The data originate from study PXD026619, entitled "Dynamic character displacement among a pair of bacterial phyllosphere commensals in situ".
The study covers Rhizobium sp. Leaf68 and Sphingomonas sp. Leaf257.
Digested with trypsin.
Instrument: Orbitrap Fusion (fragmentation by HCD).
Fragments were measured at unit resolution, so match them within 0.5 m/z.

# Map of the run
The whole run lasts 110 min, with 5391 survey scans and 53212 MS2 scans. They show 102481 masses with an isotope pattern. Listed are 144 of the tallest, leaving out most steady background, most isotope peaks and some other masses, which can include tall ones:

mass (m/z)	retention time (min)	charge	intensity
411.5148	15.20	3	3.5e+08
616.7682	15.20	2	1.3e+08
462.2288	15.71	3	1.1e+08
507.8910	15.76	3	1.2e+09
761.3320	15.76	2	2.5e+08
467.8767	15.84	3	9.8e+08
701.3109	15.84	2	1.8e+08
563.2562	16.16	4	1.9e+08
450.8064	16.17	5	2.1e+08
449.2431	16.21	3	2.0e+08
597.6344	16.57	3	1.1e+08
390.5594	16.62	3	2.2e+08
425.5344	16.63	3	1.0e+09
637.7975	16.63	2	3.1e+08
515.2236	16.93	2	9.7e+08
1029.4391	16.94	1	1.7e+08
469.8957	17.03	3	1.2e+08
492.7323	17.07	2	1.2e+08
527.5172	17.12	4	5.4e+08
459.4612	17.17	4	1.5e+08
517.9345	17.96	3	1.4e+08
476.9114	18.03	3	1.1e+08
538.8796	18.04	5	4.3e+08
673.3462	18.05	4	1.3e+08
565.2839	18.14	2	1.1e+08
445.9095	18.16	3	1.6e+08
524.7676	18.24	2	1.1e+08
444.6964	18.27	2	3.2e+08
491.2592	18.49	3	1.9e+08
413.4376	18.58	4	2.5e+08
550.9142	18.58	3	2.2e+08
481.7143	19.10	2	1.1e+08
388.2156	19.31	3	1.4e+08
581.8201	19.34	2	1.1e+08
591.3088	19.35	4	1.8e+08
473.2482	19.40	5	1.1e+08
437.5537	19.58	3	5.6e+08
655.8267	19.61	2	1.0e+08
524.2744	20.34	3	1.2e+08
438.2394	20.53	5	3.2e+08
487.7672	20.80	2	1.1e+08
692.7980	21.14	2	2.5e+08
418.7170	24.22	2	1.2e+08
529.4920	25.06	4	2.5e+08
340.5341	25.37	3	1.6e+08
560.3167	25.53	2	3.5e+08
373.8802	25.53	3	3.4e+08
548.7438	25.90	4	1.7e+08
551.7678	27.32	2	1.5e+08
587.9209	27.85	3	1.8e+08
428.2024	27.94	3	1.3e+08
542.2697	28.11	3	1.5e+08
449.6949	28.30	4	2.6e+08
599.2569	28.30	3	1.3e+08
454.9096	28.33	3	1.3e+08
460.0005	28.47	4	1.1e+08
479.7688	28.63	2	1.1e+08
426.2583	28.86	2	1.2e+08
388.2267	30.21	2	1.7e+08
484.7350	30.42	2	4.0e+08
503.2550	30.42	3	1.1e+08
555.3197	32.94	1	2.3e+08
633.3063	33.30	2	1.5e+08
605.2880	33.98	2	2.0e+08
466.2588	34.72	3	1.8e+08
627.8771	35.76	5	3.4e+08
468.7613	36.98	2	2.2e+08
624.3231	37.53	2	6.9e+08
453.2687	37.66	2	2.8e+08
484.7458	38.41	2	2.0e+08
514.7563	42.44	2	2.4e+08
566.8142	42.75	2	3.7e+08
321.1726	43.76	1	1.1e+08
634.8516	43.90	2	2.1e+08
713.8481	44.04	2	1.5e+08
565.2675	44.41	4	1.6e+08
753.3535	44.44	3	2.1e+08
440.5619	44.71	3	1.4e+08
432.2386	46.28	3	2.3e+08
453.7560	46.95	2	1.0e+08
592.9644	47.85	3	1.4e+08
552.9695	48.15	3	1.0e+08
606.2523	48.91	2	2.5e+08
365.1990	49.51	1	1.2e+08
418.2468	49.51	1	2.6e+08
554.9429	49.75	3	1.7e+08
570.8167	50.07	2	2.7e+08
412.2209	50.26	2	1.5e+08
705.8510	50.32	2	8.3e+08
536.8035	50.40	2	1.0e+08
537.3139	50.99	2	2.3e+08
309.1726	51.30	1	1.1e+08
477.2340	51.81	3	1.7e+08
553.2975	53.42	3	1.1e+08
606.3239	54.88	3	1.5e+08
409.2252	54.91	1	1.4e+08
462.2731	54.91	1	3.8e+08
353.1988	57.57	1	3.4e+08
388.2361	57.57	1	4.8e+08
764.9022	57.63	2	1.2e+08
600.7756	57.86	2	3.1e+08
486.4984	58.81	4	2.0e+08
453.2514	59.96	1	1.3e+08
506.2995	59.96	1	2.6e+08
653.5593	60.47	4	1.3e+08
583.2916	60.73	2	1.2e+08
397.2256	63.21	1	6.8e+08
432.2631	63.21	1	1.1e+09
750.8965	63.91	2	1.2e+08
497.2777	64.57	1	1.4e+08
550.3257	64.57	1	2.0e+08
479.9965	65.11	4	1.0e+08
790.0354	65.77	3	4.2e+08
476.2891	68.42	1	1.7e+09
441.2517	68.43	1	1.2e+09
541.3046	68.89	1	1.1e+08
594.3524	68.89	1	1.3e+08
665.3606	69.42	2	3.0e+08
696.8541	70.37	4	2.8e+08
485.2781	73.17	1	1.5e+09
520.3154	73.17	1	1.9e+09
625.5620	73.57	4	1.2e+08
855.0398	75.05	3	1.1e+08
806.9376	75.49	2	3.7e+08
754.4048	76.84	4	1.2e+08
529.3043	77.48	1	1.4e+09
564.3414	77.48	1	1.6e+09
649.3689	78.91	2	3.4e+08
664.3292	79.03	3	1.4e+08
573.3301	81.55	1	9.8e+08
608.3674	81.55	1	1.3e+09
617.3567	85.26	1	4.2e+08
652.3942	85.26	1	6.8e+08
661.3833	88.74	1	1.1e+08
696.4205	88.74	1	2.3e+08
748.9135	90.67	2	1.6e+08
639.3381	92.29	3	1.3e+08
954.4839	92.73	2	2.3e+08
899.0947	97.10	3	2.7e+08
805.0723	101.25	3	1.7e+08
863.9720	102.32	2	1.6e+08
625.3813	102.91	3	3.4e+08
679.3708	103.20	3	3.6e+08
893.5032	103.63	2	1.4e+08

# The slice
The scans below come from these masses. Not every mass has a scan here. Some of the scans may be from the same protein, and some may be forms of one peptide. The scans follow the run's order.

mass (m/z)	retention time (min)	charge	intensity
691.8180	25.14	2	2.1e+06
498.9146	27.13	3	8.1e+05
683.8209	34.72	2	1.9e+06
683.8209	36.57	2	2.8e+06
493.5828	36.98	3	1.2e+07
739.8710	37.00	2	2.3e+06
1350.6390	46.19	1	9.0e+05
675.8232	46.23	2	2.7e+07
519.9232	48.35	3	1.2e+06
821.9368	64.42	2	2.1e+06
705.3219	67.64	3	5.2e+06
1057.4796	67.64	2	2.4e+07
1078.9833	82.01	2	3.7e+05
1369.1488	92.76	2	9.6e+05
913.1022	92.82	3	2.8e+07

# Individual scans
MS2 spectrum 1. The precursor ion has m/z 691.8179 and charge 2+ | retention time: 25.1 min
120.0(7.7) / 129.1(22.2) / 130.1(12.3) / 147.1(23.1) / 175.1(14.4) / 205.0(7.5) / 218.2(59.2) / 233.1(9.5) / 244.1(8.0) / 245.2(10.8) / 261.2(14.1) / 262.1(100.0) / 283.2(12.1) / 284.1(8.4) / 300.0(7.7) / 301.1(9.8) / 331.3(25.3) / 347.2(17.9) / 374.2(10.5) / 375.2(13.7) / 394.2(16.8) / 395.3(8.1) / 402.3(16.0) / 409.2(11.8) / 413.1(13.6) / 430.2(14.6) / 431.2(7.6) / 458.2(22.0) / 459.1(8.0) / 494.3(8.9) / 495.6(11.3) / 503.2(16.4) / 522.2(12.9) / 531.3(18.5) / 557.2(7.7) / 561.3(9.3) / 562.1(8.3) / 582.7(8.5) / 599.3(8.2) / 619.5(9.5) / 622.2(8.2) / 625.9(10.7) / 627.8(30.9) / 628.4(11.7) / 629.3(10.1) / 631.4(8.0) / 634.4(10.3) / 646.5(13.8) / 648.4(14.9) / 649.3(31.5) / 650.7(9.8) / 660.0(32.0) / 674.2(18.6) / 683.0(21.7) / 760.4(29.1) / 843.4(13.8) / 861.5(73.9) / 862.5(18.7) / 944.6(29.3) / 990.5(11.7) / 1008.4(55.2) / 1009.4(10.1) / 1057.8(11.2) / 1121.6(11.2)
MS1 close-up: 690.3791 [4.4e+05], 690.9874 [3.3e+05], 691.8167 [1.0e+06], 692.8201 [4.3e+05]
Best candidate: GGM[Oxidation]IM[Oxidation]TNDEAIAK
ID confidence: confident
From: Serine hydroxymethyltransferase (glyA, A0A7Y7QY00, Sphingomonas sanguinis)
Ions assigned: 147.1 y1; 218.2 y2; 331.3 y3; 402.3 y4; 531.3 y5; 646.5 y6; 760.4 y7; 861.5 y8; 1008.4 y9; 1121.6 y10; 561.3 y10++; 262.1 b3; 375.2 b4; 522.2 b5; 129.1 y1-H2O; 843.4 y8-H2O; 990.5 y9-H2O; 244.1 b3-H2O; 347.2 a4; 494.3 a5; 683.0 precursor-H2O++; 862.5 y8 isotope; 1009.4 y9 isotope

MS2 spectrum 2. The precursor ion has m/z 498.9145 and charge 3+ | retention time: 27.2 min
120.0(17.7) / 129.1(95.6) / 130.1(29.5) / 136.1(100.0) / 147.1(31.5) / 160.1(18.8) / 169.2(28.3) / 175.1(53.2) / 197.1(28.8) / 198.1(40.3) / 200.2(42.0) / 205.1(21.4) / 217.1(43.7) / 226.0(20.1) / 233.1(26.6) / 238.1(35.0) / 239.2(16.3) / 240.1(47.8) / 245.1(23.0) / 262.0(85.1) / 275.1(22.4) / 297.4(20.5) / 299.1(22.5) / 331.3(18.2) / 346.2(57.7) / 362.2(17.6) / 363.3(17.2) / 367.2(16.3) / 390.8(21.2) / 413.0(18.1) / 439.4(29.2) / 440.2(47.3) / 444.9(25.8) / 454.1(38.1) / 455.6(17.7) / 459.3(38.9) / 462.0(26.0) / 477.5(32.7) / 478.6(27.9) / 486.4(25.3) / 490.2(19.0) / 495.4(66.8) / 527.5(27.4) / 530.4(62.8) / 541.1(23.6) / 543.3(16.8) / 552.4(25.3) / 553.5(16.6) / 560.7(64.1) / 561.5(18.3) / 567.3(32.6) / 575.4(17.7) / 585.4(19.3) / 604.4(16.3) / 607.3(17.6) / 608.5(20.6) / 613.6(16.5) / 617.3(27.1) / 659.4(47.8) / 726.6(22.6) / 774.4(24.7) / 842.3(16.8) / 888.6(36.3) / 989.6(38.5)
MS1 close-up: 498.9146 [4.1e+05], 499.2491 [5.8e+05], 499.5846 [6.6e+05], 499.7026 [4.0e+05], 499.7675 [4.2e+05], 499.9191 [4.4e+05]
Against scan 1, this peptide measures about 112.10 Da heavier. Shared peaks include that scan's b3 and y1. Moved by the same mass, divided by the ion's charge: scan 1's y10++ to 617.3 (y11++ here).
Best candidate: GGM[Oxidation]IMTNDEAIAKK
ID confidence: confident
From: Serine hydroxymethyltransferase (glyA, A0A7Y7QY00, Sphingomonas sanguinis)
Ions assigned: 147.1 y1; 275.1 y2; 346.2 y3; 459.3 y4; 530.4 y5; 659.4 y6; 774.4 y7; 888.6 y8; 444.9 y8++; 989.6 y9; 495.4 y9++; 560.7 y10++; 617.3 y11++; 262.0 b3; 607.3 b6; 575.4 b11++; 129.1 y1-H2O; 486.4 y9-H2O++; 608.5 y11-H2O++

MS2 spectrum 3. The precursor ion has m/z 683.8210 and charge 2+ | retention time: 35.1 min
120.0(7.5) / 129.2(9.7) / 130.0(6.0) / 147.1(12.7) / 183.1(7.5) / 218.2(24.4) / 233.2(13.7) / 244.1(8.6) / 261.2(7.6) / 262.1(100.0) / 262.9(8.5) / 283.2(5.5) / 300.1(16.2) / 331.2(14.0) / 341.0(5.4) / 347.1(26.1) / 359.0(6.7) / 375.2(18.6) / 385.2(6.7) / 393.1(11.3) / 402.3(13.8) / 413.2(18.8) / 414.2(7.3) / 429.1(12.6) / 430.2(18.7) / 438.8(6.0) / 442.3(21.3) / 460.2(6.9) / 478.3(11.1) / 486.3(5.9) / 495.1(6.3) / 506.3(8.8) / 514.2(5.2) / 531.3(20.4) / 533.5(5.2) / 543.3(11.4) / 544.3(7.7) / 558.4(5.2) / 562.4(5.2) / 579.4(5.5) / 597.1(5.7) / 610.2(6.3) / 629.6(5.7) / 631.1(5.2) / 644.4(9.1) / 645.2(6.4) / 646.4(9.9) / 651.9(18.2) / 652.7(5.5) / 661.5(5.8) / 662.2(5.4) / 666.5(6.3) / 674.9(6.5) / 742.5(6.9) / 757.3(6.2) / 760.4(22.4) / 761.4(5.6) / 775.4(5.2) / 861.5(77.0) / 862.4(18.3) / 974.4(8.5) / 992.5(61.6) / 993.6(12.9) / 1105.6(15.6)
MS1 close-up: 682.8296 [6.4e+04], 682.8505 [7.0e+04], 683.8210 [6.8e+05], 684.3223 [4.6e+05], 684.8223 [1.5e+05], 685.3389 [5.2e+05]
Relative to scan 1, this peptide measures about 15.99 Da lighter. Shared peaks include that scan's y1, y2, y3, y4, y5, y6, y7 and y8. Shifted by that mass: scan 1's b5 to 506.3, y9 to 992.5, y10 to 1105.6.
Best candidate: GGM[Oxidation]IMTNDEAIAK
ID confidence: confident
From: Serine hydroxymethyltransferase (glyA, A0A7Y7QY00, Sphingomonas sanguinis)
Ions assigned: 147.1 y1; 218.2 y2; 331.2 y3; 402.3 y4; 531.3 y5; 646.4 y6; 760.4 y7; 861.5 y8; 992.5 y9; 1105.6 y10; 262.1 b3; 375.2 b4; 506.3 b5; 129.2 y1-H2O; 385.2 y4-NH3; 742.5 y7-H2O; 974.4 y9-H2O; 244.1 b3-H2O; 347.1 a4; 478.3 a5; 674.9 precursor-H2O++; 761.4 y7 isotope; 862.4 y8 isotope; 993.6 y9 isotope

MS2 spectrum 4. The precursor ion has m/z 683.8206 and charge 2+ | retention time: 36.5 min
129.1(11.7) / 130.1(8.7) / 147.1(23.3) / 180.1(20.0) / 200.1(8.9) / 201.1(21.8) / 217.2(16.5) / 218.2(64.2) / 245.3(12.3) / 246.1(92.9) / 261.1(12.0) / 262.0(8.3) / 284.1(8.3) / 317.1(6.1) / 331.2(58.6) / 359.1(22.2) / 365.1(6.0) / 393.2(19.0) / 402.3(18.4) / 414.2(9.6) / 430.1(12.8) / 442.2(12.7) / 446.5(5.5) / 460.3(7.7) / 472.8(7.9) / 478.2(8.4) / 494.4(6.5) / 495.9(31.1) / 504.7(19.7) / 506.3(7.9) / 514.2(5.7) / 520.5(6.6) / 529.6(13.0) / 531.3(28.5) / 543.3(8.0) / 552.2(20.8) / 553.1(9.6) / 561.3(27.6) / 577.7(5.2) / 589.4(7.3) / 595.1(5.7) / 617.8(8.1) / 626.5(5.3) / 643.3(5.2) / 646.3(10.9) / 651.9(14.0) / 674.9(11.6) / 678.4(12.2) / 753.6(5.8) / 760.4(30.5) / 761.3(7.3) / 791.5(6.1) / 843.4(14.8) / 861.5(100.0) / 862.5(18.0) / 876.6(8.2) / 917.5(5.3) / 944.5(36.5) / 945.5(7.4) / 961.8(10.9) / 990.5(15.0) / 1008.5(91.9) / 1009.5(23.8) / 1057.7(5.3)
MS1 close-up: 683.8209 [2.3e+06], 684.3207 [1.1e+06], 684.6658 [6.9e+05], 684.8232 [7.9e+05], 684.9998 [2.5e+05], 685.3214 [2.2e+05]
Same precursor as scan 3. A modification may sit on another residue here, which would move the fragments between the two sites. Shared peaks include that scan's y1, y2, y3, y4, y5, y6, y7 and y8.
Best candidate: GGMIM[Oxidation]TNDEAIAK
ID confidence: confident
From: Serine hydroxymethyltransferase (glyA, A0A7Y7QY00, Sphingomonas sanguinis)
Ions assigned: 147.1 y1; 218.2 y2; 331.2 y3; 402.3 y4; 531.3 y5; 646.3 y6; 760.4 y7; 861.5 y8; 1008.5 y9; 504.7 y9++; 561.3 y10++; 246.1 b3; 359.1 b4; 506.3 b5; 129.1 y1-H2O; 200.1 y2-H2O; 201.1 y2-NH3; 514.2 y5-NH3; 843.4 y8-H2O; 495.9 y9-H2O++; 589.4 b6-H2O; 478.2 a5; 674.9 precursor-H2O++; 761.3 y7 isotope; 862.5 y8 isotope; 1009.5 y9 isotope

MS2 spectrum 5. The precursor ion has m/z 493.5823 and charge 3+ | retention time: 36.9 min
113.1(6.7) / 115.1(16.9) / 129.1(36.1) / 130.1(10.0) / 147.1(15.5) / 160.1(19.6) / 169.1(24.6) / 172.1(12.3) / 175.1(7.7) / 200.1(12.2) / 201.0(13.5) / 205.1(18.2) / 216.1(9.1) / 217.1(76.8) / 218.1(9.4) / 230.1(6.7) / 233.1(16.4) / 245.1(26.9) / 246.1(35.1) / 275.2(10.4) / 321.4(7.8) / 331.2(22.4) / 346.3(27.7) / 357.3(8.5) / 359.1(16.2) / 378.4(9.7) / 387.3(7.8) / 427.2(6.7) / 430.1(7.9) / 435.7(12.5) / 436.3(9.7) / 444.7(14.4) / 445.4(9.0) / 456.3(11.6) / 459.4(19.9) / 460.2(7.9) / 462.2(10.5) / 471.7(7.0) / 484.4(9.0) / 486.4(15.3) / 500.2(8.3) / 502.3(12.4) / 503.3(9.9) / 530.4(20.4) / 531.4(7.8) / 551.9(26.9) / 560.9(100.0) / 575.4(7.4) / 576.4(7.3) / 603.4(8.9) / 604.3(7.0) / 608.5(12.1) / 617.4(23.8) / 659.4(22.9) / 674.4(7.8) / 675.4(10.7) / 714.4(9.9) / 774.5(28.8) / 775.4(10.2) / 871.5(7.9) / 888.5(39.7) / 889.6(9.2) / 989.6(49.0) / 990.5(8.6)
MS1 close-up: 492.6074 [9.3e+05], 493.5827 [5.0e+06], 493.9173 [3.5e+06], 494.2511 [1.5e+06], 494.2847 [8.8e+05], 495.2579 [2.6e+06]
Against scan 2, this peptide measures about 16.00 Da lighter. The peaks in common include that scan's y5, y6, y7, y8, y8++, y9, y10++ and y11++. Moved by the same mass: that scan's b3 to 246.1.
Best candidate: GGMIMTNDEAIAKK
ID confidence: confident
From: Serine hydroxymethyltransferase (glyA, A0A7Y7QY00, Sphingomonas sanguinis)
Ions assigned: 147.1 y1; 275.2 y2; 346.3 y3; 459.4 y4; 230.1 y4++; 530.4 y5; 659.4 y6; 774.5 y7; 888.5 y8; 444.7 y8++; 989.6 y9; 560.9 y10++; 617.4 y11++; 115.1 b2; 246.1 b3; 359.1 b4; 129.1 y1-H2O; 871.5 y8-NH3; 608.5 y11-H2O++; 331.2 a4; 462.2 a5; 460.2 y4 isotope; 531.4 y5 isotope; 775.4 y7 isotope; 889.6 y8 isotope; 990.5 y9 isotope

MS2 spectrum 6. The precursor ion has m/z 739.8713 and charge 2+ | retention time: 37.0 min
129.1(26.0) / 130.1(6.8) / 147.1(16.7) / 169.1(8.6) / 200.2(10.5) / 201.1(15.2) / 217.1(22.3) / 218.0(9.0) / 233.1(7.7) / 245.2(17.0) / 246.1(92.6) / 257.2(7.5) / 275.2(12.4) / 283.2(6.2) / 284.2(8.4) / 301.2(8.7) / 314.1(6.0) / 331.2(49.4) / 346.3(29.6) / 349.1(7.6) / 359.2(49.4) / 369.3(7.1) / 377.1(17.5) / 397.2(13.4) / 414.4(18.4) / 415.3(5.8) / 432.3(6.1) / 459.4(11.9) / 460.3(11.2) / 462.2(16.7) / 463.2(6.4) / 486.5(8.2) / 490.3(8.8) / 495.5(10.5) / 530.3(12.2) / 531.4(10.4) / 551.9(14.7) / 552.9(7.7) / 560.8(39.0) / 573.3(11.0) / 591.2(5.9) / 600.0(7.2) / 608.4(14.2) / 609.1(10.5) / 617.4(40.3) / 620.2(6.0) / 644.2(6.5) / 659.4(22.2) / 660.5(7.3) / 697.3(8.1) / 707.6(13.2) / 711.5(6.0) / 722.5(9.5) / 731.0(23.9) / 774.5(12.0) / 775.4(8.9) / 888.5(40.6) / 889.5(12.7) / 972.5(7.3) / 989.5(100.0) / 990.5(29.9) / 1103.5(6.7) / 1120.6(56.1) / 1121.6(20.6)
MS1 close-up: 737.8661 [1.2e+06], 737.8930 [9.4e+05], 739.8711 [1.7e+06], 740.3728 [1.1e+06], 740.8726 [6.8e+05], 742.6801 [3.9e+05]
Same neutral mass as scan 5, at another charge and at about the same time. Shared peaks include that scan's y4, y5, y6, y7, y8, y9, y10++ and y11++.
Best candidate: GGMIMTNDEAIAKK
ID confidence: confident
From: Serine hydroxymethyltransferase (glyA, A0A7Y7QY00, Sphingomonas sanguinis)
Ions assigned: 147.1 y1; 275.2 y2; 346.3 y3; 459.4 y4; 530.3 y5; 659.4 y6; 774.5 y7; 888.5 y8; 989.5 y9; 495.5 y9++; 1120.6 y10; 560.8 y10++; 617.4 y11++; 711.5 y13++; 246.1 b3; 359.2 b4; 490.3 b5; 591.2 b6; 129.1 y1-H2O; 257.2 y2-H2O; 972.5 y9-NH3; 1103.5 y10-NH3; 573.3 b6-H2O; 331.2 a4; 462.2 a5; 731.0 precursor-H2O++; 660.5 y6 isotope; 889.5 y8 isotope; 990.5 y9 isotope; 1121.6 y10 isotope

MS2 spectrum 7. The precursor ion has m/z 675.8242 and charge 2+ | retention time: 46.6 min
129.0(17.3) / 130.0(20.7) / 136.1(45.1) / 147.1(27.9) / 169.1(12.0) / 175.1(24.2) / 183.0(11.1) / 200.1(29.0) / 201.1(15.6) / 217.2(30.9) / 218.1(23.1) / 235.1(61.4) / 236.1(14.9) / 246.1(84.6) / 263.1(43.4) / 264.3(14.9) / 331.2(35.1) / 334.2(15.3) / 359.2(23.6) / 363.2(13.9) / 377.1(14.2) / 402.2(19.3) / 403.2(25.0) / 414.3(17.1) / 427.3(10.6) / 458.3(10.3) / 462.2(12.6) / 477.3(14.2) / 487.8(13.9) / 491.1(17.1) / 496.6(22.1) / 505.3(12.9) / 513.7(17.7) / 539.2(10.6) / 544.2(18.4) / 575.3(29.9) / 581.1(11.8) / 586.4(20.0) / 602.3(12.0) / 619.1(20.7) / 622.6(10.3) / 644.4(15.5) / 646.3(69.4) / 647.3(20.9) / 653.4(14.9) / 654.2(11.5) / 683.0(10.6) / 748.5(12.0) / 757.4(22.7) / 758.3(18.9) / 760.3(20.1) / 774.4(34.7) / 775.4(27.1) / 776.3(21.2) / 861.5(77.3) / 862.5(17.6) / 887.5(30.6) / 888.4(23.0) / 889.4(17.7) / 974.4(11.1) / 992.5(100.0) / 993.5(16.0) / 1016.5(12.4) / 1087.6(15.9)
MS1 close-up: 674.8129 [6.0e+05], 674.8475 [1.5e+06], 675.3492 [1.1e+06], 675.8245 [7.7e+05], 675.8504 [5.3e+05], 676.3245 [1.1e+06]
Against scan 4, the neutral mass is about 15.99 Da lighter. The peaks in common include scan 4's b3, b4, y1, y3, y4, y6, y7 and y8. Shifted by that mass: scan 4's y9 to 992.5.
Best candidate: GGMIMTNDEAIAK
ID confidence: confident
From: Serine hydroxymethyltransferase (glyA, A0A7Y7QY00, Sphingomonas sanguinis)
Ions assigned: 147.1 y1; 331.2 y3; 402.2 y4; 646.3 y6; 760.3 y7; 861.5 y8; 992.5 y9; 246.1 b3; 359.2 b4; 129.0 y1-H2O; 130.0 y1-NH3; 200.1 y2-H2O; 974.4 y9-H2O; 462.2 a5; 218.1 y2 or a3; 862.5 y8 isotope; 993.5 y9 isotope

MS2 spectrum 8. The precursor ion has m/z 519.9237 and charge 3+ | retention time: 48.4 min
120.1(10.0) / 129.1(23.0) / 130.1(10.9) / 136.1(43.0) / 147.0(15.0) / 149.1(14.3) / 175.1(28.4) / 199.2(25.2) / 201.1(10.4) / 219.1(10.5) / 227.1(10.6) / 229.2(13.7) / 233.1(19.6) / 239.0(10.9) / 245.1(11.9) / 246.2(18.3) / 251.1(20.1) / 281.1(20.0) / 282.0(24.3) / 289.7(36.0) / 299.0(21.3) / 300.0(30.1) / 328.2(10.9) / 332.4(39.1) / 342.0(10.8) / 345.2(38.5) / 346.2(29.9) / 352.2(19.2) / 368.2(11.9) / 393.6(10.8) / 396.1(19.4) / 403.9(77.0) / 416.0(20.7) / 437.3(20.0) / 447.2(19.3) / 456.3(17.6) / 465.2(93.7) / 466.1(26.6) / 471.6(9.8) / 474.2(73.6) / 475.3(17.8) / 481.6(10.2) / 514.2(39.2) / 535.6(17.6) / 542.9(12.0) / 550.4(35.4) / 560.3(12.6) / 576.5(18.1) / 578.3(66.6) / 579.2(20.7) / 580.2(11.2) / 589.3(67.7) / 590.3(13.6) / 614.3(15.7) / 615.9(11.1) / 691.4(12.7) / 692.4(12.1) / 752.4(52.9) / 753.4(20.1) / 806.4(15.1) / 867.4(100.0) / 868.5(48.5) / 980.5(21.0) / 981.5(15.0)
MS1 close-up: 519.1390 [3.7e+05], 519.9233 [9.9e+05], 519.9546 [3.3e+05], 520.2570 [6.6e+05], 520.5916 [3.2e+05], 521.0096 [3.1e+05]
Best candidate: PETHLIDYDEVAR
ID confidence: confident
From: Serine hydroxymethyltransferase (glyA, A0A7Y7QY00, Sphingomonas sanguinis)
Ions assigned: 175.1 y1; 246.2 y2; 345.2 y3; 474.2 y4; 589.3 y5; 752.4 y6; 867.4 y7; 980.5 y8; 615.9 y10++; 227.1 b2; 328.2 b3; 465.2 b4; 233.1 b4++; 578.3 b5; 289.7 b5++; 691.4 b6; 806.4 b7; 403.9 b7++; 542.9 b9++; 456.3 y4-H2O; 447.2 b4-H2O; 560.3 b5-H2O; 199.2 a2; 437.3 a4; 550.4 a5; 514.2 precursor-H2O+++; 136.1 imm Y; 466.1 b4 isotope; 475.3 y4 isotope; 579.2 b5 isotope; 590.3 y5 isotope; 753.4 y6 isotope; 868.5 y7 isotope; 981.5 y8 isotope

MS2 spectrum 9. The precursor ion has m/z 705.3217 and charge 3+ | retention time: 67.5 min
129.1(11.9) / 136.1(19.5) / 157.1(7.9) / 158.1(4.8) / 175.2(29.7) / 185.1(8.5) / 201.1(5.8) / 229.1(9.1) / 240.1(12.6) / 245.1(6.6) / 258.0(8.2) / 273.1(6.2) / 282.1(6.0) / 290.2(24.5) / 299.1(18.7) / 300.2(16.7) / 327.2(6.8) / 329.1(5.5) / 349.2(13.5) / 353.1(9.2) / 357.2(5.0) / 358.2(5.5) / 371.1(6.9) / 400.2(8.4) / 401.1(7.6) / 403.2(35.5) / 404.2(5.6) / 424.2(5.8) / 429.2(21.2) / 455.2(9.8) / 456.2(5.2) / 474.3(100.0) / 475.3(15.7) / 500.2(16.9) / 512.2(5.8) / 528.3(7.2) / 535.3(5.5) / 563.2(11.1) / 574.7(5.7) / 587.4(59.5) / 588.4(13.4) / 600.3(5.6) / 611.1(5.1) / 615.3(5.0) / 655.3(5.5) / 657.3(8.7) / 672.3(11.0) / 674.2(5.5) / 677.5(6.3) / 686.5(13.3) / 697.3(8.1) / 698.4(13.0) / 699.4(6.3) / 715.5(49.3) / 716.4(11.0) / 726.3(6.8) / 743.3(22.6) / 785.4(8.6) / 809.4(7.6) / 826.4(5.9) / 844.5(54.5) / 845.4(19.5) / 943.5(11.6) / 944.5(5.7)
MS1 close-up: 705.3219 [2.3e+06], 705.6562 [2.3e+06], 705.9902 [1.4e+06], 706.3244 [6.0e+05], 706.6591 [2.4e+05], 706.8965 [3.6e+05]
Best candidate: YYQGC[Carbamidomethyl]APSDEVEQLAIDR
ID confidence: confident
From: Serine hydroxymethyltransferase (glyA, A0A7Y7QY00, Sphingomonas sanguinis)
Ions assigned: 175.2 y1; 290.2 y2; 403.2 y3; 474.3 y4; 587.4 y5; 715.5 y6; 358.2 y6++; 844.5 y7; 943.5 y8; 686.5 y12++; 327.2 b2; 455.2 b3; 512.2 b4; 672.3 b5; 743.3 b6; 157.1 y1-H2O; 273.1 y2-NH3; 698.4 y6-NH3; 826.4 y7-H2O; 655.3 b5-NH3; 726.3 b6-NH3; 299.1 a2; 136.1 imm Y; 404.2 y3 isotope; 475.3 y4 isotope; 588.4 y5 isotope; 699.4 y6-NH3 isotope; 716.4 y6 isotope; 845.4 y7 isotope; 944.5 y8 isotope

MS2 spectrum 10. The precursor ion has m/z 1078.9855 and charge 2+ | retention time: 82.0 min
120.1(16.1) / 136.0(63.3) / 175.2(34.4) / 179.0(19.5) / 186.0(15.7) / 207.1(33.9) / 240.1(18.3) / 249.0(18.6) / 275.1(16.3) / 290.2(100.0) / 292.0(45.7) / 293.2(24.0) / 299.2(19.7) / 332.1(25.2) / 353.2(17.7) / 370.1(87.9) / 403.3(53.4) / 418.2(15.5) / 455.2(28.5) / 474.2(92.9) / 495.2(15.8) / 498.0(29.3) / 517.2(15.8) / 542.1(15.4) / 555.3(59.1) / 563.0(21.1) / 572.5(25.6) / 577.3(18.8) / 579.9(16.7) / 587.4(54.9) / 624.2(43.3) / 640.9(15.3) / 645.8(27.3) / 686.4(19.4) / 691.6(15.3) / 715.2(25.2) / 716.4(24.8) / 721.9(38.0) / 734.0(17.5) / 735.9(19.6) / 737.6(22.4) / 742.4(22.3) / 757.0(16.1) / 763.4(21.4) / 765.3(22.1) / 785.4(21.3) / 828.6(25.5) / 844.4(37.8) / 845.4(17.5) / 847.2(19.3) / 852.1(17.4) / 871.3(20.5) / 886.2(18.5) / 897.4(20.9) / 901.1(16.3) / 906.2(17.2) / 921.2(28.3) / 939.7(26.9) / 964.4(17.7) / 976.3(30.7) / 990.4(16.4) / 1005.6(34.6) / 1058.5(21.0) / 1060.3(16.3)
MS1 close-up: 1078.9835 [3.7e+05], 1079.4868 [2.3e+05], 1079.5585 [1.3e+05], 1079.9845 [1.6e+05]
Compared with scan 9, the neutral mass is about 43.01 Da heavier. The peaks in common include that scan's y1, y2, y3, y4, y5, y7 and y12++. Shifted by that mass: scan 9's b2 to 370.1, b3 to 498.0, b4 to 555.3, b5 to 715.2.
Best candidate: [Carbamyl]-YYQGC[Carbamidomethyl]APSDEVEQLAIDR
ID confidence: probable
From: Serine hydroxymethyltransferase (glyA, A0A7Y7QY00, Sphingomonas sanguinis)
Ions assigned: 175.2 y1; 290.2 y2; 403.3 y3; 474.2 y4; 587.4 y5; 844.4 y7; 686.4 y12++; 721.9 y13++; 976.3 y17++; 207.1 b1; 370.1 b2; 498.0 b3; 555.3 b4; 715.2 b5; 179.0 a1; 136.0 imm Y; 845.4 y7 isotope

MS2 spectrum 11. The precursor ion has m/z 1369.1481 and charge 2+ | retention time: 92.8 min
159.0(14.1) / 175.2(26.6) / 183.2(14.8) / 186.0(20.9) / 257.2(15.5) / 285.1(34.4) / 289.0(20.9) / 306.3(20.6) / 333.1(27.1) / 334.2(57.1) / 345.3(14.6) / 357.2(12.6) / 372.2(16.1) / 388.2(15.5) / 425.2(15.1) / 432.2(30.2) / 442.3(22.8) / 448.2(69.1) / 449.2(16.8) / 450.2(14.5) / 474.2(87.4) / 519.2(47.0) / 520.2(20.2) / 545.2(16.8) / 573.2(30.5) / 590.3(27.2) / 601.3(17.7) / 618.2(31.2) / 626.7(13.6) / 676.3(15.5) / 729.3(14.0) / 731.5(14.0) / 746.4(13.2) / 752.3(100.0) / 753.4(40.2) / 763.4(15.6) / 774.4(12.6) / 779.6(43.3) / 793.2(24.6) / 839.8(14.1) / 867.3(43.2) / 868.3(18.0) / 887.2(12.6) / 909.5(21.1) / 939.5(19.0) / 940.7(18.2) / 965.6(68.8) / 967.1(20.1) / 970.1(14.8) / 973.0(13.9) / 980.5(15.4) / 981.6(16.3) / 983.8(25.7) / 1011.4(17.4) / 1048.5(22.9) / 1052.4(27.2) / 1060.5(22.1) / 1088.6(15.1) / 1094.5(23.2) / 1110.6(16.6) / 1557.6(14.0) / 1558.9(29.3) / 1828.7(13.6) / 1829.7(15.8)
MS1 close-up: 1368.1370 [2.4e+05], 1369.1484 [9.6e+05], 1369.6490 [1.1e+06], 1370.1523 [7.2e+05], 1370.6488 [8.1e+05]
Relative to scan 8, this peptide measures about 1179.53 Da heavier. Recurring here: that scan's y1, y3, y4, y6, y7 and y8.
Best candidate: WFNAVQYGVDPETHLIDYDEVAR
ID confidence: confident
From: Serine hydroxymethyltransferase (glyA, A0A7Y7QY00, Sphingomonas sanguinis)
Ions assigned: 175.2 y1; 345.3 y3; 474.2 y4; 752.3 y6; 867.3 y7; 980.5 y8; 1557.6 y13; 779.6 y13++; 1828.7 y16; 1060.5 y18++; 334.2 b2; 448.2 b3; 519.2 b4; 618.2 b5; 746.4 b6; 909.5 b7; 601.3 b5-NH3; 729.3 b6-NH3; 1048.5 b9-NH3; 306.3 a2; 590.3 a5; 449.2 b3 isotope; 520.2 b4 isotope; 753.4 y6 isotope; 868.3 y7 isotope; 1829.7 y16 isotope

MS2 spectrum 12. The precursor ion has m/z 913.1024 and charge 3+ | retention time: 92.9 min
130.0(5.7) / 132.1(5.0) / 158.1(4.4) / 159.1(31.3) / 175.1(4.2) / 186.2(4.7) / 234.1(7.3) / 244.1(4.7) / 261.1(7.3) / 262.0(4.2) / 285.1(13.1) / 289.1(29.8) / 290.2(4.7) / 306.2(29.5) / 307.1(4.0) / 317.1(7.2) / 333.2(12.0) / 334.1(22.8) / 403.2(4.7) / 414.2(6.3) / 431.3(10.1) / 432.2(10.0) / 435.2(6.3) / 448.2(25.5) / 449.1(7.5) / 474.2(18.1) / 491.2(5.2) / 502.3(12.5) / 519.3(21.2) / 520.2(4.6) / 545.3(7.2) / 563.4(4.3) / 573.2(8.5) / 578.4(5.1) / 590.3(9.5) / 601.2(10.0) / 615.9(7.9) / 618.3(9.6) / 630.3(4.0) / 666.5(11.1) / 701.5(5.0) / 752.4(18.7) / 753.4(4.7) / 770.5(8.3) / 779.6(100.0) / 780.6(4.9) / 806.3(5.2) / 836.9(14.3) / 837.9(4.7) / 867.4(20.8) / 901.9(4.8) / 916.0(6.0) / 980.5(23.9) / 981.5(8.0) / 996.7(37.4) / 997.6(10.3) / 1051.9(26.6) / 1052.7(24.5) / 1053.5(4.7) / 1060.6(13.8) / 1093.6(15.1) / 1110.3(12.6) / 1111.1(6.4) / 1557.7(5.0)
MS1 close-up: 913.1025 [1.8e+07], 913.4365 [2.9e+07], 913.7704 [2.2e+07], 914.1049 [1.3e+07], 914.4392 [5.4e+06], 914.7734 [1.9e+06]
The same neutral mass as scan 11, in a different charge state and at about the same time. Recurring here: that scan's y1, y4, y6, y7, y8, y13, y13++ and y18++.
Best candidate: WFNAVQYGVDPETHLIDYDEVAR
ID confidence: confident
From: Serine hydroxymethyltransferase (glyA, A0A7Y7QY00, Sphingomonas sanguinis)
Ions assigned: 175.1 y1; 474.2 y4; 752.4 y6; 867.4 y7; 980.5 y8; 1093.6 y9; 615.9 y10++; 666.5 y11++; 1557.7 y13; 779.6 y13++; 836.9 y14++; 996.7 y17++; 1060.6 y18++; 1110.3 y19++; 334.1 b2; 448.2 b3; 519.3 b4; 618.3 b5; 158.1 y1-NH3; 770.5 y13-H2O++; 431.3 b3-NH3; 502.3 b4-NH3; 601.2 b5-NH3; 630.3 b11-H2O++; 306.2 a2; 590.3 a5; 159.1 imm W; 449.1 b3 isotope; 520.2 b4 isotope; 753.4 y6 isotope; 981.5 y8 isotope

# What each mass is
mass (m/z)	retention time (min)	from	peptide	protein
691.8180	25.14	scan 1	GGM[Oxidation]IM[Oxidation]TNDEAIAK	glyA
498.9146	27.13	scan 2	GGM[Oxidation]IMTNDEAIAKK	glyA
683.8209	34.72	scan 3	GGM[Oxidation]IMTNDEAIAK	glyA
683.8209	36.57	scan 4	GGMIM[Oxidation]TNDEAIAK	glyA
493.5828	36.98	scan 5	GGMIMTNDEAIAKK	glyA
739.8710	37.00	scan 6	GGMIMTNDEAIAKK	glyA
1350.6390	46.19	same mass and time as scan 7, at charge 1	GGMIMTNDEAIAK	glyA
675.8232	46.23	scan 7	GGMIMTNDEAIAK	glyA
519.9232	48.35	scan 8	PETHLIDYDEVAR	glyA
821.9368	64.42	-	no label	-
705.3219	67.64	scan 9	YYQGC[Carbamidomethyl]APSDEVEQLAIDR	glyA
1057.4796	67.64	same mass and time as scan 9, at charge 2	YYQGC[Carbamidomethyl]APSDEVEQLAIDR	glyA
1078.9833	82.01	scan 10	[Carbamyl]-YYQGC[Carbamidomethyl]APSDEVEQLAIDR	glyA
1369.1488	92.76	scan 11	WFNAVQYGVDPETHLIDYDEVAR	glyA
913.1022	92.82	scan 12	WFNAVQYGVDPETHLIDYDEVAR	glyA

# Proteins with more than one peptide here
- Scans 1, 2, 3, 4, 5, 6, 7, 8, 9, 10, 11 and 12: 5 peptides of Serine hydroxymethyltransferase (glyA, A0A7Y7QY00, Sphingomonas sanguinis). These scans cover residues 73-90, 148-170 and 246-259 of its 432 residues.